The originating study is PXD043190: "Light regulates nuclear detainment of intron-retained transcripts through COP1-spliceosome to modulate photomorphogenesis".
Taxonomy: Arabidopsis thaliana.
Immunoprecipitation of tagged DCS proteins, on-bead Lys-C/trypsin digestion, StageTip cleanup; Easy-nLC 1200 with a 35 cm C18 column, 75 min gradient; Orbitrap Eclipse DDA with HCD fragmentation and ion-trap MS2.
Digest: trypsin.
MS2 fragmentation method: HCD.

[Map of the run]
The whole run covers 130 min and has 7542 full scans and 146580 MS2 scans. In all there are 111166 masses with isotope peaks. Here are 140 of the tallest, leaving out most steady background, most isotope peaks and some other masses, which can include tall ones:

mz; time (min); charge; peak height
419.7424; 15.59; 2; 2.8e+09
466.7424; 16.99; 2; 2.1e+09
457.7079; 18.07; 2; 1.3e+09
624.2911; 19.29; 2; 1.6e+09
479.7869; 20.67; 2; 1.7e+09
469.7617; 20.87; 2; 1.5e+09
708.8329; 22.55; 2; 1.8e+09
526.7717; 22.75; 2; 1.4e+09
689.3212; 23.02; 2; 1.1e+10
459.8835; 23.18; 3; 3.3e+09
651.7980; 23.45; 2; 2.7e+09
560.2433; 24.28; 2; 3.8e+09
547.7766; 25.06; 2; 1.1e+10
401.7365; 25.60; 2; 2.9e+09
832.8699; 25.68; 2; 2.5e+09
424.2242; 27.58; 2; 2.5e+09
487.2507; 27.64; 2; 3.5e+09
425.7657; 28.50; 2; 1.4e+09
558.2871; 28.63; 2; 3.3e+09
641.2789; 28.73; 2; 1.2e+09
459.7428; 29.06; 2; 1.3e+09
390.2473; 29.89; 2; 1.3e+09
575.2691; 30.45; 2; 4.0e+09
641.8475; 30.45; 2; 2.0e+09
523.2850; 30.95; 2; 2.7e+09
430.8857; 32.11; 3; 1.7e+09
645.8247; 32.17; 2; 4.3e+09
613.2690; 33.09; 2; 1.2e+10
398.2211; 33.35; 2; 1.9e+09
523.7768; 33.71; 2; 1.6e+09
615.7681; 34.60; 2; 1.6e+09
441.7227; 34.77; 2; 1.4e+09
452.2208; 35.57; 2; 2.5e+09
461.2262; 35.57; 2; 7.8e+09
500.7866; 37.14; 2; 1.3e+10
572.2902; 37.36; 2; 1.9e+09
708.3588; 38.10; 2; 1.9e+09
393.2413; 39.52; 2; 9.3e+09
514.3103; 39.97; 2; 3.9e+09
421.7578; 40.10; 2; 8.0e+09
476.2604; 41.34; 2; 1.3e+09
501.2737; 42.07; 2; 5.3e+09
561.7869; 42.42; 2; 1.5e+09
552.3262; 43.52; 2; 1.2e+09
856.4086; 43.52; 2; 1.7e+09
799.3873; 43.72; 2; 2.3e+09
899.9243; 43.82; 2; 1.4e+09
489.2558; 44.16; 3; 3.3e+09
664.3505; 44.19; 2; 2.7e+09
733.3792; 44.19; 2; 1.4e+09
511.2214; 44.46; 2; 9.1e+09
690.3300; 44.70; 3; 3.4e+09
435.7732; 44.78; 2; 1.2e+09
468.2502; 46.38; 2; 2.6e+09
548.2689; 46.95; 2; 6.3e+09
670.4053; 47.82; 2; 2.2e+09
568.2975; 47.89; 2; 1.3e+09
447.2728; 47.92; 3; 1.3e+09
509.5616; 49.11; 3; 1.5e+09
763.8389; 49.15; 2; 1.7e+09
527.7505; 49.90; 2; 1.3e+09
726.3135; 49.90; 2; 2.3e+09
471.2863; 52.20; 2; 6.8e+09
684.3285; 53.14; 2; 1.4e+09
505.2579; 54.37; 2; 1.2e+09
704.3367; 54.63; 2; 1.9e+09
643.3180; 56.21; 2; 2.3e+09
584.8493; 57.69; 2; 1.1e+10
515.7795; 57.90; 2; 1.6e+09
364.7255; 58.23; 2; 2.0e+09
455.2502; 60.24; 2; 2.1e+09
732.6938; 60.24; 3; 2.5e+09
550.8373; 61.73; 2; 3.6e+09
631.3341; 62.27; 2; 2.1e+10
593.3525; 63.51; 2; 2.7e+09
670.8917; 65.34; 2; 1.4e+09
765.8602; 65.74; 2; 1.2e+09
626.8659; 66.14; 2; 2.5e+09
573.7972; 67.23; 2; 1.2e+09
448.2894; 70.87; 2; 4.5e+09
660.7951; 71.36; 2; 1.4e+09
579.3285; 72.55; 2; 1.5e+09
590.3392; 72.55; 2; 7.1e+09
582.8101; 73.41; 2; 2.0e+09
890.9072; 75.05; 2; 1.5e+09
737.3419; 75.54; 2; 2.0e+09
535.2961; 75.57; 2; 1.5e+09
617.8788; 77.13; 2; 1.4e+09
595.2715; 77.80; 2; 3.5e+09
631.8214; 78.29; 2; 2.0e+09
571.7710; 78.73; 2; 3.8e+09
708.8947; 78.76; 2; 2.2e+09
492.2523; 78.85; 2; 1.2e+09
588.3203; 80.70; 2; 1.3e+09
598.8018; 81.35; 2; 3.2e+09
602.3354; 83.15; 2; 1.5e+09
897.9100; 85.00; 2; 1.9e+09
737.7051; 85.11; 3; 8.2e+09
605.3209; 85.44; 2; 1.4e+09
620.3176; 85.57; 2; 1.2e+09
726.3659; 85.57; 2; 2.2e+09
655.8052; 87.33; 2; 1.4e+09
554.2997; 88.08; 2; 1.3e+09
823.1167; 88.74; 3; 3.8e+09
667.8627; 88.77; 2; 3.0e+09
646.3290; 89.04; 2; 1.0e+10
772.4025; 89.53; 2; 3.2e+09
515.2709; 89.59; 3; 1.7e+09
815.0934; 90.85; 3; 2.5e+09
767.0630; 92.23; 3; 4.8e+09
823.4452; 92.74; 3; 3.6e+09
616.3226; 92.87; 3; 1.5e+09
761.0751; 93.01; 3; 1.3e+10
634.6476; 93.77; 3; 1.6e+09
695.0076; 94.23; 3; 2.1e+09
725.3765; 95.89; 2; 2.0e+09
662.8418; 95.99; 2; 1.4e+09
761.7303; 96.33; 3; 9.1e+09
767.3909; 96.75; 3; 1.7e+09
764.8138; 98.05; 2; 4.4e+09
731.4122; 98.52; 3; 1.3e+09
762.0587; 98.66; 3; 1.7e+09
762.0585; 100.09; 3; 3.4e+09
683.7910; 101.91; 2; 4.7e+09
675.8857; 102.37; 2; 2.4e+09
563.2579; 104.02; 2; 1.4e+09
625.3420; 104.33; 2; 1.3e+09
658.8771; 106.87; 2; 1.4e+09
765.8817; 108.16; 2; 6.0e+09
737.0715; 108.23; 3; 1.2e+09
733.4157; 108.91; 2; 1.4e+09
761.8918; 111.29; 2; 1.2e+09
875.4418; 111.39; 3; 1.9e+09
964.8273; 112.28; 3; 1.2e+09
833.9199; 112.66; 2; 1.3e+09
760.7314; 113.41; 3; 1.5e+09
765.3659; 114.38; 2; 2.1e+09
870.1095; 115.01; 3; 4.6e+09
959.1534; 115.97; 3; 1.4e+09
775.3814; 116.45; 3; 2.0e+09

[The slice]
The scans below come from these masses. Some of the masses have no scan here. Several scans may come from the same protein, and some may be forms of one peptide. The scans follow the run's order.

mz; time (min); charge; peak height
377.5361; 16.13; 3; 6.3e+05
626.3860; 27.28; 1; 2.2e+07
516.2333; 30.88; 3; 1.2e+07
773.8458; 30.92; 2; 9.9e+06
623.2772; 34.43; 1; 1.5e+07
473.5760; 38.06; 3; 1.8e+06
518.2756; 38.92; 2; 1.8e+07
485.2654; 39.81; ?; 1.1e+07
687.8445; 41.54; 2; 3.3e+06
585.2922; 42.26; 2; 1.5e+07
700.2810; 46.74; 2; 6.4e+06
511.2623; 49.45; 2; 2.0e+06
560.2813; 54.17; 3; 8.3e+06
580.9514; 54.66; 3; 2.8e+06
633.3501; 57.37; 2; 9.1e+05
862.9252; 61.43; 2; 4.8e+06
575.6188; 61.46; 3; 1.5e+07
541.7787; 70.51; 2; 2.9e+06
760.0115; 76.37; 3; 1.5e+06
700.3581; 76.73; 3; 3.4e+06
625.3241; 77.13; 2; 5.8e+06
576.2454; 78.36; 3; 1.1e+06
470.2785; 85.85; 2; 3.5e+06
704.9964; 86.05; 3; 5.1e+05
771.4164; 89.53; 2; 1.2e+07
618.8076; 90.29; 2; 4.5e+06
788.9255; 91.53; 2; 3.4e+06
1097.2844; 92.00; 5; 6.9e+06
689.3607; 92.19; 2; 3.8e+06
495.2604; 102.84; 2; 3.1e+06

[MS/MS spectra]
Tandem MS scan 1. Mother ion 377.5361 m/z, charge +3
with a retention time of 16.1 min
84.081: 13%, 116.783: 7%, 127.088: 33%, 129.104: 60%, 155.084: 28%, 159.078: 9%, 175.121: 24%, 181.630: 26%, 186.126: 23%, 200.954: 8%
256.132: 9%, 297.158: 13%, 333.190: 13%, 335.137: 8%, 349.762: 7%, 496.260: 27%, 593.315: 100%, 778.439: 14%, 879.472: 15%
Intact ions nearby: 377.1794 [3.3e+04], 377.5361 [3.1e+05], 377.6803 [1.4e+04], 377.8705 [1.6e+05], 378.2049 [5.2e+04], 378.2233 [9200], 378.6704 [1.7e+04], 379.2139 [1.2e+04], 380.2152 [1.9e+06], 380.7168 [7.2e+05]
Identified fragments:
mz,ion
84.08,Imm-K-17
127.09,a2
155.08,b2
159.08,int(TG)
175.12,y1
186.13,int(GK)
256.13,int(GPT)
297.16,y5^2
333.19,y3
496.26,y4
593.32,y5
778.44,y7
879.47,y8
Proposed peptide: PGPTGKPYSAR (99%)

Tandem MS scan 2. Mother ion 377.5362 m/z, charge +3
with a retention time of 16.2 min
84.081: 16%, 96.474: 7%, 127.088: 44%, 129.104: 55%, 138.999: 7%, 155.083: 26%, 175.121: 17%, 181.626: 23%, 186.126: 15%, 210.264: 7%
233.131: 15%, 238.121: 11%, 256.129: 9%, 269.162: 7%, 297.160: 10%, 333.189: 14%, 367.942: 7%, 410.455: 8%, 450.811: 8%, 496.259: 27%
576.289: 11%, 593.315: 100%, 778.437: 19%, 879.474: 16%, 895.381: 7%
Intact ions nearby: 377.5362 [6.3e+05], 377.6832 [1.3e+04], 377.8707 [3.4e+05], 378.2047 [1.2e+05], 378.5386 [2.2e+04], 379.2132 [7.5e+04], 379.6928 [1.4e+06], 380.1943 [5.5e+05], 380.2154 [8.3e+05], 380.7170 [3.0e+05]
The same precursor as scan 1 and at about the same time. Recurring here: scan 1's b2, y1, y3, y4, y5, y5^2, y7 and y8.
Identified fragments:
mz,ion
84.08,Imm-K-17
127.09,a2
155.08,b2
175.12,y1
186.13,int(GK)
297.16,y5^2
333.19,y3
496.26,y4
576.29,y5-17
593.32,y5
778.44,y7
879.47,y8
Proposed peptide: PGPTGKPYSAR (99%)

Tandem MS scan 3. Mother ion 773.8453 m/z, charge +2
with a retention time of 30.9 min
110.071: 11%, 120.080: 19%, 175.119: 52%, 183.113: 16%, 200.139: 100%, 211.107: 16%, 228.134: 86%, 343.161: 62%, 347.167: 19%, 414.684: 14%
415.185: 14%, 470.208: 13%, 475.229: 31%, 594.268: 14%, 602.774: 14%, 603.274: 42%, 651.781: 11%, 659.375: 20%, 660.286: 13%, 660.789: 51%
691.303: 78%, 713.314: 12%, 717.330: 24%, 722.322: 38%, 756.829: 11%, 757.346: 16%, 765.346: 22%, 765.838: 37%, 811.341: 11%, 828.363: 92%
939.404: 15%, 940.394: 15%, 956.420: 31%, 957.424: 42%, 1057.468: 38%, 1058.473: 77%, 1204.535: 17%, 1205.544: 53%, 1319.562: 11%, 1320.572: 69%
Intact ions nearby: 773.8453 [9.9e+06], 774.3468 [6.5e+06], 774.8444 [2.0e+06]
Identified fragments:
mz,ion
110.07,Imm-H
120.08,Imm-F
175.12,y1
200.14,a2
211.11,b2-17
228.13,b2
343.16,b3
347.17,y3
414.68,y7^2
415.19,y7^2+i
475.23,y4
602.77,y10^2
660.29,y11^2
691.30,y6
811.34,y7-17
828.36,y7
939.40,y8-17
956.42,y8
1057.47,y9
1204.54,y10
1319.56,y11
Proposed peptide: NLDFTQHSEQGDR (99%)

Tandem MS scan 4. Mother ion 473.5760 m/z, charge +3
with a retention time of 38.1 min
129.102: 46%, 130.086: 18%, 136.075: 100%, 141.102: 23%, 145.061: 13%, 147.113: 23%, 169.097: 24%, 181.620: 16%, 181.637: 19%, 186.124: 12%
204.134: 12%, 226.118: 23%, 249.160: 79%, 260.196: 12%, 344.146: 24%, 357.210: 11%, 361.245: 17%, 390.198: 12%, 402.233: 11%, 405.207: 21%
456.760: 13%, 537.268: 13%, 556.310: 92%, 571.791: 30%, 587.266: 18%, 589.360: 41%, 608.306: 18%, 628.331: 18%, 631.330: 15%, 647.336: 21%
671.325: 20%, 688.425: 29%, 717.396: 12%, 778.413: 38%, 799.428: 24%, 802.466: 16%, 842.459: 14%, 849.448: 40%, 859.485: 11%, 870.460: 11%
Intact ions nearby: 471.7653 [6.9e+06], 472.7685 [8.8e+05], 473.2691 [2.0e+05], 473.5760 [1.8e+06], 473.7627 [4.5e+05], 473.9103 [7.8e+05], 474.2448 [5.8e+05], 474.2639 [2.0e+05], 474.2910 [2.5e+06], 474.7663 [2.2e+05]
Identified fragments:
mz,ion
129.10,y1-18
130.09,y1-17
136.08,Imm-Y
147.11,y1
186.12,y2-18
204.13,y2
249.16,a2
344.15,int(IDD)
357.21,int(DLK)
402.23,y4
456.76,y9^2
556.31,y6
571.79,y11^2
608.31,b11^2
628.33,y12^2
671.33,y7
799.43,y8
Proposed peptide: YIDDLKDPGPTGK (99%)

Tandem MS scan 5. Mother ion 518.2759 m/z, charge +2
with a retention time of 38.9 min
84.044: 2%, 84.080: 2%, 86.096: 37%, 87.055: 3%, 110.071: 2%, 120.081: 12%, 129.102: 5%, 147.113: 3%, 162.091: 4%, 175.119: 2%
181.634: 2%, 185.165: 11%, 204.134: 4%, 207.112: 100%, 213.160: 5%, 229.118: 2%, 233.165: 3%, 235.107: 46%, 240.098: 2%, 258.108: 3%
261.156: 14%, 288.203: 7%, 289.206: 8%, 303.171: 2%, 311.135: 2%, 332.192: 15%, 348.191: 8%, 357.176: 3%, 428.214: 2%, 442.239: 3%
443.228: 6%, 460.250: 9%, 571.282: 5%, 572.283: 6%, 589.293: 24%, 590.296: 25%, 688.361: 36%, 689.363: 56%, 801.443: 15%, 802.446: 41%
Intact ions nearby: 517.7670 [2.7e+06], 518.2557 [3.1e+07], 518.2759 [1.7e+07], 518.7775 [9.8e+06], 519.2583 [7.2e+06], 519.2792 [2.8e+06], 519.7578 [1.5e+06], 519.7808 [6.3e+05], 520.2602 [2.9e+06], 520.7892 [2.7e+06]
Identified fragments:
mz,ion
84.04,Imm-E-18
84.08,Imm-K-17
86.10,Imm-L/I
120.08,Imm-F
129.10,y1-18
147.11,y1
185.17,int(IV-28)
204.13,y2
207.11,a2
213.16,int(IV)
229.12,int(VE)
235.11,b2
240.10,int(EQ-18)
258.11,int(EQ)
261.16,y3
332.19,y4
348.19,b3
357.18,int(VEQ)
428.21,int(VEQA)
443.23,y5-17
460.25,y5
571.28,y6-18
589.29,y6
688.36,y7
801.44,y8
Proposed peptide: SFIVEQAGGK (99%)

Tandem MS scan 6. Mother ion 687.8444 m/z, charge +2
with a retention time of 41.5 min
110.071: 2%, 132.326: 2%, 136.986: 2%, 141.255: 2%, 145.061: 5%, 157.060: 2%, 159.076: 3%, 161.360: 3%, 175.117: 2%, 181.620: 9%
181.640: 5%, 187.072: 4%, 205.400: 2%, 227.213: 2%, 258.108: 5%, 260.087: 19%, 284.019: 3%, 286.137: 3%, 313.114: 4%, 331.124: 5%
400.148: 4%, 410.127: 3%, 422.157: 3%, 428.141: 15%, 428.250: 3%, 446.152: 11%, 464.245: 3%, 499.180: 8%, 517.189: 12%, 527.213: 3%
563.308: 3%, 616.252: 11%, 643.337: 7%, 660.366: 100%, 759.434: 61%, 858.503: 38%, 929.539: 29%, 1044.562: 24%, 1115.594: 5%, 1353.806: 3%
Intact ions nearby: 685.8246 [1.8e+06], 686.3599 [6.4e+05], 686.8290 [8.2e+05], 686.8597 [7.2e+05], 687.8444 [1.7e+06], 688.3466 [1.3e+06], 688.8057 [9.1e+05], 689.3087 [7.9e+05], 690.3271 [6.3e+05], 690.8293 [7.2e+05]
Identified fragments:
mz,ion
145.06,b2
159.08,int(DA-28)
175.12,y1
187.07,int(DA)
258.11,int(ADA)
260.09,b3
286.14,int(DAV)
313.11,b4-18
331.12,b4
428.14,b5-18
446.15,b5
464.25,y4
499.18,b6-18
517.19,b6
563.31,y5
616.25,b7
643.34,y6-17
660.37,y6
759.43,y7
858.50,y8
929.54,y9
1044.56,y10
1115.59,y11
Proposed peptide: SGDADAVVPVTSTR (99%)

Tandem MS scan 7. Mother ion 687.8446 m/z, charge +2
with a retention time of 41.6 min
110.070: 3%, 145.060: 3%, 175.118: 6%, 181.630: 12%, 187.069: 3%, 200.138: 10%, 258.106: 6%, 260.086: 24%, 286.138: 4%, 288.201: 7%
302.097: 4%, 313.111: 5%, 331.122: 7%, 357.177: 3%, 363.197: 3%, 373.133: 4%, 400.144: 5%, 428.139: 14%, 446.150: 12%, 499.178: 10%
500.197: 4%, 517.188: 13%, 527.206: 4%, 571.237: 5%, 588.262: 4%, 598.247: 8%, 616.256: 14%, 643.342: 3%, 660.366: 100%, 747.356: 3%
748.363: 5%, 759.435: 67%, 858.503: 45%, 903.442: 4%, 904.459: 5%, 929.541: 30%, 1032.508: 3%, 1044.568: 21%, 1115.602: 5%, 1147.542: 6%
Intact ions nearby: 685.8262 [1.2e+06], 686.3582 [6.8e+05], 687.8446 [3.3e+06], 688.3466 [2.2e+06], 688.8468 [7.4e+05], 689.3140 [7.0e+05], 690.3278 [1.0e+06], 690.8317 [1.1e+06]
Same precursor as scan 6 and at about the same time. Recurring here: that scan's b7, y1, y6, y7, y8, y9, y10 and y11.
Identified fragments:
mz,ion
145.06,b2
175.12,y1
187.07,int(DA)
258.11,int(ADA)
260.09,b3
286.14,int(DAV)
302.10,int(DAD)
313.11,b4-18
331.12,b4
357.18,int(ADAV)
363.20,y3
373.13,int(DADA)
428.14,b5-18
446.15,b5
499.18,b6-18
517.19,b6
588.26,a7
598.25,b7-18
616.26,b7
643.34,y6-17
660.37,y6
759.44,y7
858.50,y8
929.54,y9
1044.57,y10
1115.60,y11
Proposed peptide: SGDADAVVPVTSTR (99%)

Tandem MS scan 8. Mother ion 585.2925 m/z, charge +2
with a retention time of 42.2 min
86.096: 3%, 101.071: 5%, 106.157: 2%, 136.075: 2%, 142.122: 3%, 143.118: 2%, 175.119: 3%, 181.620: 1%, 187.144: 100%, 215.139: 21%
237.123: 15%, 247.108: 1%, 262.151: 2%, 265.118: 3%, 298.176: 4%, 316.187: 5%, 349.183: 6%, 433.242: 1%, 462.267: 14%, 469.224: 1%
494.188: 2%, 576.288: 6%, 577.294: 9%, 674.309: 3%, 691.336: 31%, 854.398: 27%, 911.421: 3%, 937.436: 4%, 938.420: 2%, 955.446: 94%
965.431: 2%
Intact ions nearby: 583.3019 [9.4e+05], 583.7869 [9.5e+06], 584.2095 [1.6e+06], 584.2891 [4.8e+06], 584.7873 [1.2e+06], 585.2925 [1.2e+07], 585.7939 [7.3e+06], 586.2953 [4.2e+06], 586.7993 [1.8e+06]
Identified fragments:
mz,ion
86.10,Imm-L/I
136.08,Imm-Y
175.12,y1
187.14,a2
215.14,b2
237.12,int(TY-28)
247.11,int(TY-18)
262.15,y2
265.12,int(TY)
298.18,b3-18
316.19,b3
349.18,y3
462.27,y4
469.22,y8-18^2
494.19,int(TYND)
576.29,precursor-18^2
577.29,y5
674.31,y6-17
691.34,y6
854.40,y7
937.44,y8-18
938.42,y8-17
955.45,y8
Proposed peptide: TITYNDLSSR (99%)

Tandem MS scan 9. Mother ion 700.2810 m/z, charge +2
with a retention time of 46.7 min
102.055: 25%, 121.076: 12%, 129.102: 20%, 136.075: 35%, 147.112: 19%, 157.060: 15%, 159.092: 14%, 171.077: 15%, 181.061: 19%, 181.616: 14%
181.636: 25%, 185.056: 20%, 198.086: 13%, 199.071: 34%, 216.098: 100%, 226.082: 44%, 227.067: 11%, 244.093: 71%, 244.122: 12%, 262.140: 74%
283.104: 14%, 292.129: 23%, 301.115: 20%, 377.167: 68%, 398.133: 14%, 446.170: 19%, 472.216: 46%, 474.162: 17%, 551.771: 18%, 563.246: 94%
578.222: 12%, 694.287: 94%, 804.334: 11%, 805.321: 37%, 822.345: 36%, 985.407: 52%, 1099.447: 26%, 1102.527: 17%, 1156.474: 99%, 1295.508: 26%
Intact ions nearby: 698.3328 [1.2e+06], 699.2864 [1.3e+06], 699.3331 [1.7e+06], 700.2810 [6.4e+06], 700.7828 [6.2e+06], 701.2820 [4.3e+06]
Identified fragments:
mz,ion
102.06,Imm-E
129.10,y1-18
136.08,Imm-Y
147.11,y1
159.09,Imm-W
216.10,a2
226.08,b2-18
227.07,b2-17
244.09,b2
262.14,y2
283.10,b3-18
292.13,int(YQ)
301.12,b3
377.17,y3
398.13,b4-17
563.25,y4
578.22,b5
694.29,y5
804.33,y6-18
805.32,y6-17
822.35,y6
985.41,y7
1099.45,y8
1156.47,y9
Proposed peptide: NEGNYQMWDDK (99%)

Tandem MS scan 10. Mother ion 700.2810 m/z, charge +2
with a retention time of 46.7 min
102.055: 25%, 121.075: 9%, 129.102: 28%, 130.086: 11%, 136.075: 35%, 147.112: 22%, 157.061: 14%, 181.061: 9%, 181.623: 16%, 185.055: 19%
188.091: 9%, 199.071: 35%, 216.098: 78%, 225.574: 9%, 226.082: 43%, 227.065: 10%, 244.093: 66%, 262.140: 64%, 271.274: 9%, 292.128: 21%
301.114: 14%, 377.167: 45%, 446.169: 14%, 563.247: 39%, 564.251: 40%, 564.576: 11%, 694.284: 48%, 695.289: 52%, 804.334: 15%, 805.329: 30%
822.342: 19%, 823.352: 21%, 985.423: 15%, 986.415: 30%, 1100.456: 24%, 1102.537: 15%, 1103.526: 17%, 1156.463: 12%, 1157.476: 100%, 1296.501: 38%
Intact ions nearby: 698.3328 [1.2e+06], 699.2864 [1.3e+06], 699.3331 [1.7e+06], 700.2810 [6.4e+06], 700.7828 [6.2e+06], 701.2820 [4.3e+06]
Same precursor as scan 9 and at about the same time. Recurring here: that scan's y1, y2, y3, y4, y5, y6, y7 and y9.
Identified fragments:
mz,ion
102.06,Imm-E
129.10,y1-18
130.09,y1-17
136.08,Imm-Y
147.11,y1
216.10,a2
226.08,b2-18
227.07,b2-17
244.09,b2
262.14,y2
292.13,int(YQ)
301.11,b3
377.17,y3
563.25,y4
694.28,y5
804.33,y6-18
805.33,y6-17
822.34,y6
985.42,y7
1156.46,y9
Proposed peptide: NEGNYQMWDDK (99%)

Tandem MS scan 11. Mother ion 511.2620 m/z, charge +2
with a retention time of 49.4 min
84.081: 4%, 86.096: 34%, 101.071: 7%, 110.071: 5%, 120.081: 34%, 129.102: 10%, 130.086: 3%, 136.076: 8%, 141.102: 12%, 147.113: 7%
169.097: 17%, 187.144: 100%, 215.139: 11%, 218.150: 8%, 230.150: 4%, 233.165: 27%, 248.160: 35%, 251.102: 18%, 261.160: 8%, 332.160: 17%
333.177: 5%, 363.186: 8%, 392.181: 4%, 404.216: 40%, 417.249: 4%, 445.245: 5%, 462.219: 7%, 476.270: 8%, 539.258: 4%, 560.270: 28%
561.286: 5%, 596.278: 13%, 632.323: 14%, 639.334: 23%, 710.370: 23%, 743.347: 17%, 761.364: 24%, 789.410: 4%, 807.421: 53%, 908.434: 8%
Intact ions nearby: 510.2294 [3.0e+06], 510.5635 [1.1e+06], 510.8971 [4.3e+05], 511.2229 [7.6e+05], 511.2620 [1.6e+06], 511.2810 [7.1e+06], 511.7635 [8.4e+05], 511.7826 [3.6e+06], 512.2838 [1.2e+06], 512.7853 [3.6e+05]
Identified fragments:
mz,ion
84.08,Imm-K-17
86.10,Imm-L/I
120.08,Imm-F
129.10,y1-18
130.09,y1-17
147.11,y1
218.15,y2
233.17,a2
261.16,b2
333.18,y3
462.22,y4
561.29,y5
632.32,y6
761.36,y7
908.43,y8
Proposed peptide: LFEAVEDAK (99%)

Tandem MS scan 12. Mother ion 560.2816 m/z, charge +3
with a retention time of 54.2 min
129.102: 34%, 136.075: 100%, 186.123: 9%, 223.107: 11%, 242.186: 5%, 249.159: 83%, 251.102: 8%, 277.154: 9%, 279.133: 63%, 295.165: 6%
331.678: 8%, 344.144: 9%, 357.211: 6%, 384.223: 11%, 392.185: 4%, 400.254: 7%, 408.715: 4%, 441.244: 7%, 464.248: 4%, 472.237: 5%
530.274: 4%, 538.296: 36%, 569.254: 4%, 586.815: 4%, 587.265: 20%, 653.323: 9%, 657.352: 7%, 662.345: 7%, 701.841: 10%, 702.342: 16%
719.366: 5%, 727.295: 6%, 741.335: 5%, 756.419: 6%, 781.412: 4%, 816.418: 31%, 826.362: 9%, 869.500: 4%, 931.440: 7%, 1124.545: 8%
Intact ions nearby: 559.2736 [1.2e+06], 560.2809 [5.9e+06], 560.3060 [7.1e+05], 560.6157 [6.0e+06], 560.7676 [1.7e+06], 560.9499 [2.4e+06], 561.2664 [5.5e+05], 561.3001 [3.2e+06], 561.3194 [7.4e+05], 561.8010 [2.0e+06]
Compared with scan 4, the neutral mass is about 260.12 Da heavier. Moved by the same mass, divided by the ion's charge: scan 4's y2 to 464.25 (y4 here), y4 to 662.35 (y6 here), y6 to 816.42 (y8 here), y7 to 931.44 (y9 here), y9^2 to 586.82 (y11^2 here).
Identified fragments:
mz,ion
136.08,Imm-Y
186.12,int(GK)
242.19,int(LK)
249.16,a2
277.15,b2
279.13,y2
331.68,y6^2
344.14,int(IDD)
357.21,int(DLK)
384.22,int(PTGK)
392.19,b3
408.72,y8^2
464.25,y4
472.24,int(DDLK)
530.27,y10^2
538.30,int(PGPTGK)
586.82,y11^2
662.35,y6
701.84,y13^2
702.34,y7-17
719.37,y7
816.42,y8
931.44,y9
Proposed peptide: YIDDLKDPGPTGKPY (99%)

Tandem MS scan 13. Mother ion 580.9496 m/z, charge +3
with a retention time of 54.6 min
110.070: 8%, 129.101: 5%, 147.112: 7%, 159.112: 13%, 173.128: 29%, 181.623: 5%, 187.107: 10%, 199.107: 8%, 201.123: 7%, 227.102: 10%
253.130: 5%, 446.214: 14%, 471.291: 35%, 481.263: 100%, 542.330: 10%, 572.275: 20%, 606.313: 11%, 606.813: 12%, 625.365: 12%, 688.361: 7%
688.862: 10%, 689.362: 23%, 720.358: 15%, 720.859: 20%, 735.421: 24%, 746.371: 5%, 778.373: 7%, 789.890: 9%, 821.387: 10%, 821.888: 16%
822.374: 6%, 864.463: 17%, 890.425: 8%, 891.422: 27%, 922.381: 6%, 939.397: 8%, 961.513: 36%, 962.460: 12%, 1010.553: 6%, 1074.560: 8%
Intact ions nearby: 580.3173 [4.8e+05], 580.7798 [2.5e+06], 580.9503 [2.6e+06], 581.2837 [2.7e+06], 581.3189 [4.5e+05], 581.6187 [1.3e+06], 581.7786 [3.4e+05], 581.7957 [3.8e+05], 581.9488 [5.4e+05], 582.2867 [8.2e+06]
Identified fragments:
mz,ion
110.07,Imm-H
129.10,y1-18
147.11,y1
159.11,y3^2
187.11,b2
471.29,y5
542.33,y6
606.31,y12^2
606.81,y12^2+i
625.37,y7-64
688.36,y14-64^2
688.86,y14-64^2+i
689.36,y7
720.36,y14^2
720.86,y14^2+i
821.39,y16^2
821.89,y16^2+i
939.40,b9
1010.55,y11-64
1074.56,y11
Proposed peptide: VSDPMHGNTIM(+15.99)APGGLK (99%)

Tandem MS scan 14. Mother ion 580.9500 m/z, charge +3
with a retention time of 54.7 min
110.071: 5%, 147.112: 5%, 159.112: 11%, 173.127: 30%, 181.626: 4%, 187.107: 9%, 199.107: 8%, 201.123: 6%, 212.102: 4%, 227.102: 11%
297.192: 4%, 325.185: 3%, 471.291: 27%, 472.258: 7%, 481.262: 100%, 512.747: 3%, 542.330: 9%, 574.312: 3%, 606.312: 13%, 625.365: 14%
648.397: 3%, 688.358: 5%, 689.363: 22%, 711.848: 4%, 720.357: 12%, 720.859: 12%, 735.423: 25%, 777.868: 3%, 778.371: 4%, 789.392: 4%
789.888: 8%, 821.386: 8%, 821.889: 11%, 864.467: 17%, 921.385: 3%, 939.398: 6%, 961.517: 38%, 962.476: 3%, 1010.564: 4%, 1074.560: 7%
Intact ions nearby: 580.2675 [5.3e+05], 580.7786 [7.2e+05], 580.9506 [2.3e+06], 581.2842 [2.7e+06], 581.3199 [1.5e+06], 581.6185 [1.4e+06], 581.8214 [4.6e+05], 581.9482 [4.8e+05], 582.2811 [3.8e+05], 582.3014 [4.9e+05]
The same precursor as scan 13 and at about the same time. Shared peaks include scan 13's y3^2, y5, y6, y7, y11, y12^2, y14^2 and y16^2.
Identified fragments:
mz,ion
110.07,Imm-H
147.11,y1
159.11,y3^2
187.11,b2
212.10,int(PGG)
325.19,int(PGGL)
471.29,y5
542.33,y6
574.31,y12-64^2
606.31,y12^2
625.37,y7-64
688.36,y14-64^2
689.36,y7
711.85,y14-17^2
720.36,y14^2
720.86,y14^2+i
777.87,y15^2
778.37,y15^2+i
789.39,y16-64^2
789.89,y16-64^2+i
821.39,y16^2
821.89,y16^2+i
921.39,b9-18
939.40,b9
1010.56,y11-64
1074.56,y11
Proposed peptide: VSDPMHGNTIM(+15.99)APGGLK (99%)

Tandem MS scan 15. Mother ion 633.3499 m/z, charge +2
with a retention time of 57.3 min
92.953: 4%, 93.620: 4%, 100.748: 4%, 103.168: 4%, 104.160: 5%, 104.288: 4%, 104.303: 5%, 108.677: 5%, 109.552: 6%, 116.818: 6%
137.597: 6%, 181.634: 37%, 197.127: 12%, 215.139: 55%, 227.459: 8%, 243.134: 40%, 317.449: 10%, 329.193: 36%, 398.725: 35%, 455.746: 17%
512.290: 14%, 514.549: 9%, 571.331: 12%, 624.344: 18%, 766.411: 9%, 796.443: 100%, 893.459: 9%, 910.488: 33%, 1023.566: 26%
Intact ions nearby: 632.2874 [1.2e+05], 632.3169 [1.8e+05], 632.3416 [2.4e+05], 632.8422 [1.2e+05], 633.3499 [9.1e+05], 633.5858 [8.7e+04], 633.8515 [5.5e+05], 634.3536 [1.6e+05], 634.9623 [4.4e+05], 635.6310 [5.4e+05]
Identified fragments:
mz,ion
215.14,a2
243.13,b2
329.19,y3
398.73,y7^2
455.75,y8^2
512.29,y9^2
571.33,y5
624.34,precursor-18^2
796.44,y7
893.46,y8-17
910.49,y8
1023.57,y9
Proposed peptide: EILNPQNKPGR (99%)

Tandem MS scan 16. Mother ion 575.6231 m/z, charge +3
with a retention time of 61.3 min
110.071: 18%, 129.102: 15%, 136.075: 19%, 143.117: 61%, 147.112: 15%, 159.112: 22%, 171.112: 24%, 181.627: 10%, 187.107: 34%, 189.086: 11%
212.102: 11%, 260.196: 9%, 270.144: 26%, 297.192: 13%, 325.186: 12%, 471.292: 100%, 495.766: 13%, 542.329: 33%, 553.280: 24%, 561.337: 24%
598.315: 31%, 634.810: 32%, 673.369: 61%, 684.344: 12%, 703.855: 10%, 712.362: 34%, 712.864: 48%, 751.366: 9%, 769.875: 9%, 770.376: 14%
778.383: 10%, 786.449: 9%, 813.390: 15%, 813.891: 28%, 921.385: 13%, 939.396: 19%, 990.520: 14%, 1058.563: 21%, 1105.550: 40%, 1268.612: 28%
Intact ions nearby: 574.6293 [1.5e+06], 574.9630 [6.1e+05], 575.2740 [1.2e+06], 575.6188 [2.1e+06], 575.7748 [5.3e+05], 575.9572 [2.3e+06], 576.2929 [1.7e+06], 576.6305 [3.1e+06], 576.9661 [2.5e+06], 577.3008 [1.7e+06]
Against scan 13, this peptide measures about 15.98 Da lighter. The peaks in common include that scan's b2, b9, y1, y3^2, y5 and y6. Shifted by that mass, divided by the ion's charge: that scan's y7 to 673.37, y11 to 1058.56, y12^2 to 598.32, y14^2 to 712.36, y16^2 to 813.39.
Identified fragments:
mz,ion
110.07,Imm-H
129.10,y1-18
143.12,int(GL-28)
147.11,y1
159.11,y3^2
171.11,int(GL)
187.11,b2
212.10,int(PGG)
260.20,y2
325.19,int(PGGL)
471.29,y5
542.33,y6
598.32,y12^2
673.37,y7
712.36,y14^2
712.86,y14^2+i
769.88,y15^2
770.38,y15^2+i
786.45,y8
813.39,y16^2
813.89,y16^2+i
921.39,b9-18
939.40,b9
1058.56,y11
Proposed peptide: VSDPMHGNTIMAPGGLK (90%)

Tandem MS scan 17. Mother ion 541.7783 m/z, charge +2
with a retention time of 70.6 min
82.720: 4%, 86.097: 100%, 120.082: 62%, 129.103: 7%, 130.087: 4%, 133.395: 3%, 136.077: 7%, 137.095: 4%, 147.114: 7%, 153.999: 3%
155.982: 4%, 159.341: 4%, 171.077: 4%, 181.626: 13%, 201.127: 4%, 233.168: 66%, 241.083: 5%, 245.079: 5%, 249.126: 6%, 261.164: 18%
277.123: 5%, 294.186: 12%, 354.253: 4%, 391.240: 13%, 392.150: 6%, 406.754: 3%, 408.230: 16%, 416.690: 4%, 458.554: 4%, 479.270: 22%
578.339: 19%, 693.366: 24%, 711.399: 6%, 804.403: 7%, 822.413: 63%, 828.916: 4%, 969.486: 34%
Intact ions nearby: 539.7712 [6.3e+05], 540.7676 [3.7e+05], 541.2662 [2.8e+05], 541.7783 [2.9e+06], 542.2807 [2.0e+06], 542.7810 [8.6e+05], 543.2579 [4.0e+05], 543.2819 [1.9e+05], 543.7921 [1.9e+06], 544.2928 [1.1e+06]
Identified fragments:
mz,ion
86.10,Imm-L/I
120.08,Imm-F
129.10,y1-18
130.09,y1-17
147.11,y1
233.17,a2
245.08,int(ED)
249.13,int(FE-28)
261.16,b2
277.12,int(FE)
294.19,y2
392.15,int(FED)
408.23,y3
479.27,y4
578.34,y5
693.37,y6
804.40,y7-18
822.41,y7
969.49,y8
Proposed peptide: IFEDVANFK (99%)

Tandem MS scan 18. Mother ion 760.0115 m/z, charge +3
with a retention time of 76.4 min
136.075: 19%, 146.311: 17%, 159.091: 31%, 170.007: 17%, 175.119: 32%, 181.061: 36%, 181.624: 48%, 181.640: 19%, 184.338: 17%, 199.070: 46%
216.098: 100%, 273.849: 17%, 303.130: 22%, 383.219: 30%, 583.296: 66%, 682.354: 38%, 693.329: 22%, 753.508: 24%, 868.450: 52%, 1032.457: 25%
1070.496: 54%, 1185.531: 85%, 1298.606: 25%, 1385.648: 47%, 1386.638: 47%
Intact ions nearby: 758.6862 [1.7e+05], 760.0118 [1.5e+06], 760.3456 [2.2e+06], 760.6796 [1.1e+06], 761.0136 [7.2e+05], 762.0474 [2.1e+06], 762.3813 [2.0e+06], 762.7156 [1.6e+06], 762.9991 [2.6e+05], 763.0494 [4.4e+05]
Identified fragments:
mz,ion
159.09,Imm-W
175.12,y1
199.07,b2-17
216.10,b2
303.13,b3
383.22,y3
583.30,y5
682.35,y6
693.33,y12^2
868.45,y7
1070.50,y9
1185.53,y10
1298.61,y11
1385.65,y12
Proposed peptide: SQSSESSSLSIDSDWVAEHAR (99%)

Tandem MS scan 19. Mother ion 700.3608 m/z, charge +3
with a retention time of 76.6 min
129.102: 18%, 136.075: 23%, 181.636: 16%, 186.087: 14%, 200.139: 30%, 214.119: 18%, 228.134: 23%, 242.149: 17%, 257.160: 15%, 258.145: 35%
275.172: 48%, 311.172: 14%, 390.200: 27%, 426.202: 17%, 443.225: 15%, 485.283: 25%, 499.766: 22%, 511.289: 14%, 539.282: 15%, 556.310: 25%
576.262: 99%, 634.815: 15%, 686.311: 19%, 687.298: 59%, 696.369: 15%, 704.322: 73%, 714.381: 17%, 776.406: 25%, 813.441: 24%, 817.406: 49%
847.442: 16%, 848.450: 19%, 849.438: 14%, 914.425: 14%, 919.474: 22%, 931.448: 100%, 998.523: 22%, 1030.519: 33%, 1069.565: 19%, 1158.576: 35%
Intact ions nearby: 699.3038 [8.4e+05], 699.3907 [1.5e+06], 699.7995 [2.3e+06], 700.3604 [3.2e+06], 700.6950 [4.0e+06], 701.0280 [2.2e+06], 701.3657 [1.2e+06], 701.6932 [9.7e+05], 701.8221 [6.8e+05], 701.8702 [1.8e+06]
Identified fragments:
mz,ion
129.10,y1-18
186.09,int(QG)
200.14,int(NL-28)
214.12,int(VN)
228.13,int(NL)
242.15,b3
257.16,y2-18
258.15,y2-17
275.17,y2
311.17,b4-18
390.20,y3
426.20,b5-17
443.23,b5
539.28,b6-17
556.31,b6
576.26,y5
634.82,y12-18^2
686.31,y6-18
687.30,y6-17
696.37,b8-18
704.32,y6
714.38,b8
813.44,b9
817.41,y7
914.43,y8-17
931.45,y8
998.52,b11
1030.52,y9
1069.57,b12
1158.58,y11
Proposed peptide: AGISNLTGVQGAVNIQGEDQK (99%)

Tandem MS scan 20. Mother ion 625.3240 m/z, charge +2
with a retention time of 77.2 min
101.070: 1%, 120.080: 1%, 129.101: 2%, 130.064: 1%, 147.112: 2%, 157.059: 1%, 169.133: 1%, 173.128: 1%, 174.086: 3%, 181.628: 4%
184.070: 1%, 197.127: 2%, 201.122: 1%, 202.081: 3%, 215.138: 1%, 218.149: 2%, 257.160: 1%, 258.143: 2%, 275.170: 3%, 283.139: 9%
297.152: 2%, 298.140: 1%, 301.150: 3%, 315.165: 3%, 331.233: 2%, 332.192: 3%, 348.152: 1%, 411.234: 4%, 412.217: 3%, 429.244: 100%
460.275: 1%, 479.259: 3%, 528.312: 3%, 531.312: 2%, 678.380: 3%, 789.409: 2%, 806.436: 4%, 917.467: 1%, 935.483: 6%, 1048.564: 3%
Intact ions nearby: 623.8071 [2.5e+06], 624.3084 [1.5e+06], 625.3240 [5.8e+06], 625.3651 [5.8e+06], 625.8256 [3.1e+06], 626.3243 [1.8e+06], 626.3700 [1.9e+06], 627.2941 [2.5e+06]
Identified fragments:
mz,ion
101.07,Imm-Q
120.08,Imm-F
129.10,y1-18
147.11,y1
174.09,a2
184.07,b2-18
201.12,y2-17
202.08,b2
218.15,y2
297.15,b3-18
298.14,b3-17
315.17,b3
331.23,y3
348.15,int(FAE)
460.28,y4
531.31,y5
678.38,y6
789.41,y7-17
806.44,y7
917.47,y8-18
935.48,y8
1048.56,y9
Proposed peptide: NSLEQFAEIAK (99%)

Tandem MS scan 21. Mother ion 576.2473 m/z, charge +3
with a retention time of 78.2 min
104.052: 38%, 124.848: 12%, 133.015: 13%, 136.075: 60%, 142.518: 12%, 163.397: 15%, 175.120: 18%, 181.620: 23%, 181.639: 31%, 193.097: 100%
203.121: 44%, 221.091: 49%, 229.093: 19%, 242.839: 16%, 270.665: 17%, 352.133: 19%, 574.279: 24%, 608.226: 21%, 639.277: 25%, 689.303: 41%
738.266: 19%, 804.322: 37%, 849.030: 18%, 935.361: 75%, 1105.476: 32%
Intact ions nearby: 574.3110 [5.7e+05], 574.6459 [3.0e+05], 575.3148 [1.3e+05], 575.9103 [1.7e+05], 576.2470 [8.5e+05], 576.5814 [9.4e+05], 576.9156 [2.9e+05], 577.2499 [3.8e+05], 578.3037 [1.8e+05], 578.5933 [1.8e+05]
Identified fragments:
mz,ion
104.05,Imm-M
136.08,Imm-Y
175.12,y1
193.10,a2
221.09,b2
229.09,int(GNG)
352.13,b3
574.28,y4
689.30,y5
804.32,y6
935.36,y7
1105.48,y9
Proposed peptide: GYMVGNGLMDDFHDR (99%)

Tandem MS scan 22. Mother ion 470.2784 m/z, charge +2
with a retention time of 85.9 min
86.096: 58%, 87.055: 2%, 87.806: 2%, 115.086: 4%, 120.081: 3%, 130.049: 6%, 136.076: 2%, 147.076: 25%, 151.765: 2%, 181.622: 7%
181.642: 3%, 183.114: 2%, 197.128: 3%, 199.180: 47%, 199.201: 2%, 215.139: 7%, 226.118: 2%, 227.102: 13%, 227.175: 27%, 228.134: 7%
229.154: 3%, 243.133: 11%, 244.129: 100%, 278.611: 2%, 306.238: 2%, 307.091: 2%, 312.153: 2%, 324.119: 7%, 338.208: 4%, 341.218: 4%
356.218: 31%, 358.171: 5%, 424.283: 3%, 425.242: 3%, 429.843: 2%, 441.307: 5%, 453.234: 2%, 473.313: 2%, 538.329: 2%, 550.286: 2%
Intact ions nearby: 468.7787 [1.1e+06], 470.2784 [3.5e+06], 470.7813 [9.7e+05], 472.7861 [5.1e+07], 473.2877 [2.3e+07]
Identified fragments:
mz,ion
86.10,Imm-L/I
87.06,Imm-N
130.05,y1-17
147.08,y1
199.18,a2
215.14,int(IE-28)
226.12,y2-18
227.10,y2-17
227.18,b2
228.13,int(LN)
243.13,int(IE)
244.13,y2
338.21,b3-18
341.22,int(ILN)
356.22,b3
358.17,y3
Proposed peptide: LIEILNPQ (95%)

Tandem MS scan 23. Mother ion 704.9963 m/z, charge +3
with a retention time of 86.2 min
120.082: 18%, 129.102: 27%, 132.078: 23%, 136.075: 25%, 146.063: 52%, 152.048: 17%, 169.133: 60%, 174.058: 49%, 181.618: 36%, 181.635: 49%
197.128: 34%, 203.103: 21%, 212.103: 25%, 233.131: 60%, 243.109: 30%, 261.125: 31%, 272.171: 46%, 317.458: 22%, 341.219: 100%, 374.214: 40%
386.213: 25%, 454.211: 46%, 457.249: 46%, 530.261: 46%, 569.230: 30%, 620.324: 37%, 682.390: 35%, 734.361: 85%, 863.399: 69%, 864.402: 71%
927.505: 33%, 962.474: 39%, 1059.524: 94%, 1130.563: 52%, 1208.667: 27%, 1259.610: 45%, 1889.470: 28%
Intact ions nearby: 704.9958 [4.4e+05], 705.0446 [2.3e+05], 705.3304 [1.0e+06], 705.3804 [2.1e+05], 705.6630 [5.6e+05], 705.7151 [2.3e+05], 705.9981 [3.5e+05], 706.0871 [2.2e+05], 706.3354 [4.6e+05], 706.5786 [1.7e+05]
Identified fragments:
mz,ion
136.08,Imm-Y
146.06,a1
169.13,int(PV-28)
174.06,b1
197.13,int(PV)
212.10,int(PN)
243.11,int(NQ)
272.17,y2
386.21,y3
457.25,y4
530.26,y9^2
620.32,y5
734.36,y6
863.40,y7
864.40,y7+i
962.47,y8
1059.52,y9
1130.56,y10
Proposed peptide: (+42.01)-MDPNNQIQAPVENYANPR (99%)

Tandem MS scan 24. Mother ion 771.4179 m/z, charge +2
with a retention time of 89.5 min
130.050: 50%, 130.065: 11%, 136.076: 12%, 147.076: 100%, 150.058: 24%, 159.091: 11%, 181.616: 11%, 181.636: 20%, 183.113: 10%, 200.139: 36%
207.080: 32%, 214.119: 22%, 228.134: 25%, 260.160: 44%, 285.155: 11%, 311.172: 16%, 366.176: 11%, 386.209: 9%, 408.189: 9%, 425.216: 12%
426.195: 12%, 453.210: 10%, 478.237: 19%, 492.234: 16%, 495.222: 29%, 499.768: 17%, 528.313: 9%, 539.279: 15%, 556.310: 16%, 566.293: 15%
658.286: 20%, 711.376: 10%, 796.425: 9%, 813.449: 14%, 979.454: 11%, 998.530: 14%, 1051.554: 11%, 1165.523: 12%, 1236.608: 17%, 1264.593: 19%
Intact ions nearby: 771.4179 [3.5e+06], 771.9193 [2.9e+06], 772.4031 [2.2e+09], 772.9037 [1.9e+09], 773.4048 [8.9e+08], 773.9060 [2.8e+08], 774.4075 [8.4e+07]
Against scan 19, this peptide measures about 557.24 Da lighter. Recurring here: that scan's b6, b9 and b11. Shifted by that mass: scan 19's y7 to 260.16 (y2 here).
Identified fragments:
mz,ion
130.05,y1-17
147.08,y1
200.14,int(NL-28)
214.12,int(VN)
228.13,int(NL)
260.16,y2
285.16,int(GVQ)
311.17,b4-18
425.22,b5-18
426.20,b5-17
528.31,a6
539.28,b6-17
556.31,b6
796.43,b9-17
813.45,b9
998.53,b11
1051.55,b12-18
Proposed peptide: AGISNLTGVQGAVNIQ (90%)

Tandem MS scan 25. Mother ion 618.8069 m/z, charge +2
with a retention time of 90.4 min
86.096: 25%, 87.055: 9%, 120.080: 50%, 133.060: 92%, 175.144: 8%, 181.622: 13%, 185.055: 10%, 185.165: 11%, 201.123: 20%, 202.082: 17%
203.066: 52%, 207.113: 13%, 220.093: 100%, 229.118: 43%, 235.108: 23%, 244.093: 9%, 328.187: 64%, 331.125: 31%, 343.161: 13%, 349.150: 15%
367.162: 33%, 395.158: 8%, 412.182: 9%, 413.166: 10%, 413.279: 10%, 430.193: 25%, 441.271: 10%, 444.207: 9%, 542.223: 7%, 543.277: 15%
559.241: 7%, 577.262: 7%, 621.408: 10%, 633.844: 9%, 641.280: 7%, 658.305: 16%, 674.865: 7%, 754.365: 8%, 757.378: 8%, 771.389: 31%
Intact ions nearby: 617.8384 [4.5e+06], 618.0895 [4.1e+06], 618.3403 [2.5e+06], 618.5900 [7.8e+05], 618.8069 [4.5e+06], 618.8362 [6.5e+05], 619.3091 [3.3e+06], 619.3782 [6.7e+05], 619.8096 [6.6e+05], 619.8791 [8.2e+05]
Identified fragments:
mz,ion
86.10,Imm-L/I
87.06,Imm-N
120.08,Imm-F
133.06,y1
201.12,a2
202.08,y2-18
203.07,y2-17
207.11,int(FS-28)
220.09,y2
229.12,b2
235.11,int(FS)
244.09,int(NE)
328.19,b3
331.13,int(SNE)
343.16,int(NEV)
349.15,y3-18
367.16,y3
413.28,a4
430.19,int(SNEV)
441.27,b4
444.21,int(ISNE)
577.26,y5-18
754.37,b7-17
771.39,b7
Proposed peptide: LDVISNEVFSN (99%)

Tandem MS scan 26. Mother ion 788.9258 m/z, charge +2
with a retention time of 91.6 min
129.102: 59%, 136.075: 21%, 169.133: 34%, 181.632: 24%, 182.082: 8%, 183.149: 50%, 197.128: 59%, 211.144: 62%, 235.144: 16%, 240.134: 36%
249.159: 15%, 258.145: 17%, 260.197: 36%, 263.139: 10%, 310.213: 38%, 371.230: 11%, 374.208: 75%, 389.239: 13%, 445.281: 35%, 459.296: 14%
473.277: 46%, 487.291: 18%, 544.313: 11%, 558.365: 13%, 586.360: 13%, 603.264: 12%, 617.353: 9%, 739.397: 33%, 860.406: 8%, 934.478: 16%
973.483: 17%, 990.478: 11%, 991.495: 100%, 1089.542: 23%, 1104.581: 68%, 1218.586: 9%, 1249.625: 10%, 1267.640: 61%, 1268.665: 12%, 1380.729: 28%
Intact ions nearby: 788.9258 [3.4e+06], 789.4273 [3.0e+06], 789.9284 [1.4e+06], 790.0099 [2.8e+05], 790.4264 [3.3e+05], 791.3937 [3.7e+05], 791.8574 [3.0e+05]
Identified fragments:
mz,ion
136.08,Imm-Y
169.13,a2
183.15,int(PL-28)
197.13,b2
211.14,int(PL)
240.13,int(EK-18)
258.15,int(EK)
260.20,y2
310.21,b3
371.23,y3-18
374.21,int(PLY)
389.24,y3
445.28,a4
473.28,b4
487.29,int(PLYI)
544.31,int(PLYIG)
558.37,a5
586.36,b5
617.35,y5
739.40,y13^2
934.48,y8
973.48,y9-18
991.50,y9
1089.54,b10
1104.58,y10
1249.63,y11-18
1267.64,y11
1380.73,y12
Proposed peptide: VPLYIGSTEEVEKL (99%)

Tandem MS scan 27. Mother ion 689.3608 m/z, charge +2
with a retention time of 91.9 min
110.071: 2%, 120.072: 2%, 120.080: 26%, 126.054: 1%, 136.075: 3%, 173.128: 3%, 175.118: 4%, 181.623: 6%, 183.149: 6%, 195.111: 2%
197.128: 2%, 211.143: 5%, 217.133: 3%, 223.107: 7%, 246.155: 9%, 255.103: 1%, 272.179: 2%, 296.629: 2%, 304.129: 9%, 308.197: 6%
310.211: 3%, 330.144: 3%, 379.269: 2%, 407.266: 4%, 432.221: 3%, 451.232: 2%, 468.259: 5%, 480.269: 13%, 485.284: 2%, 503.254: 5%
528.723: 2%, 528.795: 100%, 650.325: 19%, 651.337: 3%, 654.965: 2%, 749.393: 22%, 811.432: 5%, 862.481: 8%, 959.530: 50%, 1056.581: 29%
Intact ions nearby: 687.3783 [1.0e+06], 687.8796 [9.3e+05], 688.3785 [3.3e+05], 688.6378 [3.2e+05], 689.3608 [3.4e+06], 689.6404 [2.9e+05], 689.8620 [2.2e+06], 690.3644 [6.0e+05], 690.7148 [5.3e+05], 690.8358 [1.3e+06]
Identified fragments:
mz,ion
120.08,Imm-F
175.12,y1
183.15,int(PI-28)
195.11,int(PP)
211.14,int(PI)
246.16,y2
304.13,b3-18
308.20,int(PPI)
310.21,int(PIV)
407.27,int(PPIV)
432.22,y4
480.27,y9^2
503.25,y5
528.80,y10^2
650.33,y6
749.39,y7
862.48,y8
959.53,y9
1056.58,y10
Proposed peptide: SSFPPIVFAGEAR (99%)

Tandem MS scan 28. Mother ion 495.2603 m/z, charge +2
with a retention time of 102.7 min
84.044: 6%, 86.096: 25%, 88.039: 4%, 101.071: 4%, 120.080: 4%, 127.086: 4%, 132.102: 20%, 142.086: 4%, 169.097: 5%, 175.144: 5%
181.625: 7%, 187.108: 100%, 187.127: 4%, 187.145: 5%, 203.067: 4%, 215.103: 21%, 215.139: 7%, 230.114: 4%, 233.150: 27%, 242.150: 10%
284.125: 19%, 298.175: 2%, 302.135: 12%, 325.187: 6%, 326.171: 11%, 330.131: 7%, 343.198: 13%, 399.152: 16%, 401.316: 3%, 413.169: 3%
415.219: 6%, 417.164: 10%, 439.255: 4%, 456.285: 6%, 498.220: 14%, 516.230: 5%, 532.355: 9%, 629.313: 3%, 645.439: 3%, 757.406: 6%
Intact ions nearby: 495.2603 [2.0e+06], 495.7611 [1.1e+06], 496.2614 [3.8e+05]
Identified fragments:
mz,ion
84.04,Imm-Q-17
86.10,Imm-L/I
88.04,a1
101.07,Imm-Q
132.10,y1
187.11,a2
203.07,int(DS)
215.10,b2
215.14,y2-18
230.11,int(QT)
233.15,y2
242.15,int(LQ)
302.14,a3
330.13,b3
343.20,y3-18
399.15,b4-18
415.22,int(DSVL)
417.16,b4
456.29,y4-18
498.22,b5-18
516.23,b5
629.31,b6
757.41,y7-18
Proposed peptide: DVDSVLQTL (99%)

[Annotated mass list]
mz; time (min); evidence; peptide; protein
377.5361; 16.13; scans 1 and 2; PGPTGKPYSAR; CFBP1
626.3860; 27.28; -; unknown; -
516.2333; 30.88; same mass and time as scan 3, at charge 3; NLDFTQHSEQGDR; DHS2
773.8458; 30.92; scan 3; NLDFTQHSEQGDR; DHS2
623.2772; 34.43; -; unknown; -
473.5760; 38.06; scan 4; YIDDLKDPGPTGK; CFBP1
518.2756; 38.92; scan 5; SFIVEQAGGK; CFBP1
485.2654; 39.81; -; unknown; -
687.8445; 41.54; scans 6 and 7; SGDADAVVPVTSTR; SCPL29
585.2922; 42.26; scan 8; TITYNDLSSR; DHS2
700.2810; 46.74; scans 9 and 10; NEGNYQMWDDK; CFBP1
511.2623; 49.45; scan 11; LFEAVEDAK; SCPL29
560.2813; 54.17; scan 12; YIDDLKDPGPTGKPY; CFBP1
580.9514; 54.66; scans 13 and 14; VSDPMHGNTIM(+15.99)APGGLK; DHS2
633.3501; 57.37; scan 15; EILNPQNKPGR; DHS2
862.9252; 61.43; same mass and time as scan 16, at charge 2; VSDPMHGNTIMAPGGLK; DHS2
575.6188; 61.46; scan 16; VSDPMHGNTIMAPGGLK; DHS2
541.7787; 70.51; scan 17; IFEDVANFK; ENHANCED DISEASE RESISTANCE protein (DUF1336) (F4JYC1)
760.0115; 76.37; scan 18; SQSSESSSLSIDSDWVAEHAR; Oxidoreductase, zinc-binding dehydrogenase family protein (A0A1I9LSL4)
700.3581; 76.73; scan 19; AGISNLTGVQGAVNIQGEDQK; CFBP1
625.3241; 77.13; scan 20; NSLEQFAEIAK; Coenzyme Q-binding protein COQ10 START domain-containing protein (A0A5S9XPB8)
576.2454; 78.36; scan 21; GYMVGNGLMDDFHDR; SCPL29
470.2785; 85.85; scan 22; LIEILNPQ; DHS2 (or a close relative)
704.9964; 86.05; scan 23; (+42.01)-MDPNNQIQAPVENYANPR; ECH
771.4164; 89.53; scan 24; AGISNLTGVQGAVNIQ; CFBP1
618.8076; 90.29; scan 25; LDVISNEVFSN; CFBP1
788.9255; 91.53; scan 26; VPLYIGSTEEVEKL; CFBP1
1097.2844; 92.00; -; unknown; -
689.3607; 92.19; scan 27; SSFPPIVFAGEAR; DHS2
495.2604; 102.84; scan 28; DVDSVLQTL; DHS2

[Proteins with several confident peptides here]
- Scans 1, 2, 4, 5, 9, 10, 12, 19, 24, 25 and 26: 9 peptides of Fructose-1,6-bisphosphatase 1, chloroplastic (CFBP1, P25851). These scans cover residues 121-141, 143-153, 297-307, 311-328, 370-379 and 399-412 of its 417 residues.
- Scans 3, 8, 13, 14, 15, 16, 22, 27 and 28: 7 peptides of Phospho-2-dehydro-3-deoxyheptonate aldolase 2, chloroplastic (DHS2, Q00218). These scans cover residues 73-94, 233-245, 350-362, 395-411 and 457-466 of its 507 residues. 1 of the peptides could also come from a close relative.
- Scans 6, 7, 11 and 21: 3 peptides of Serine carboxypeptidase-like 29 (SCPL29, Q949Q7). These scans cover residues 71-79, 215-229 and 382-395 of its 479 residues.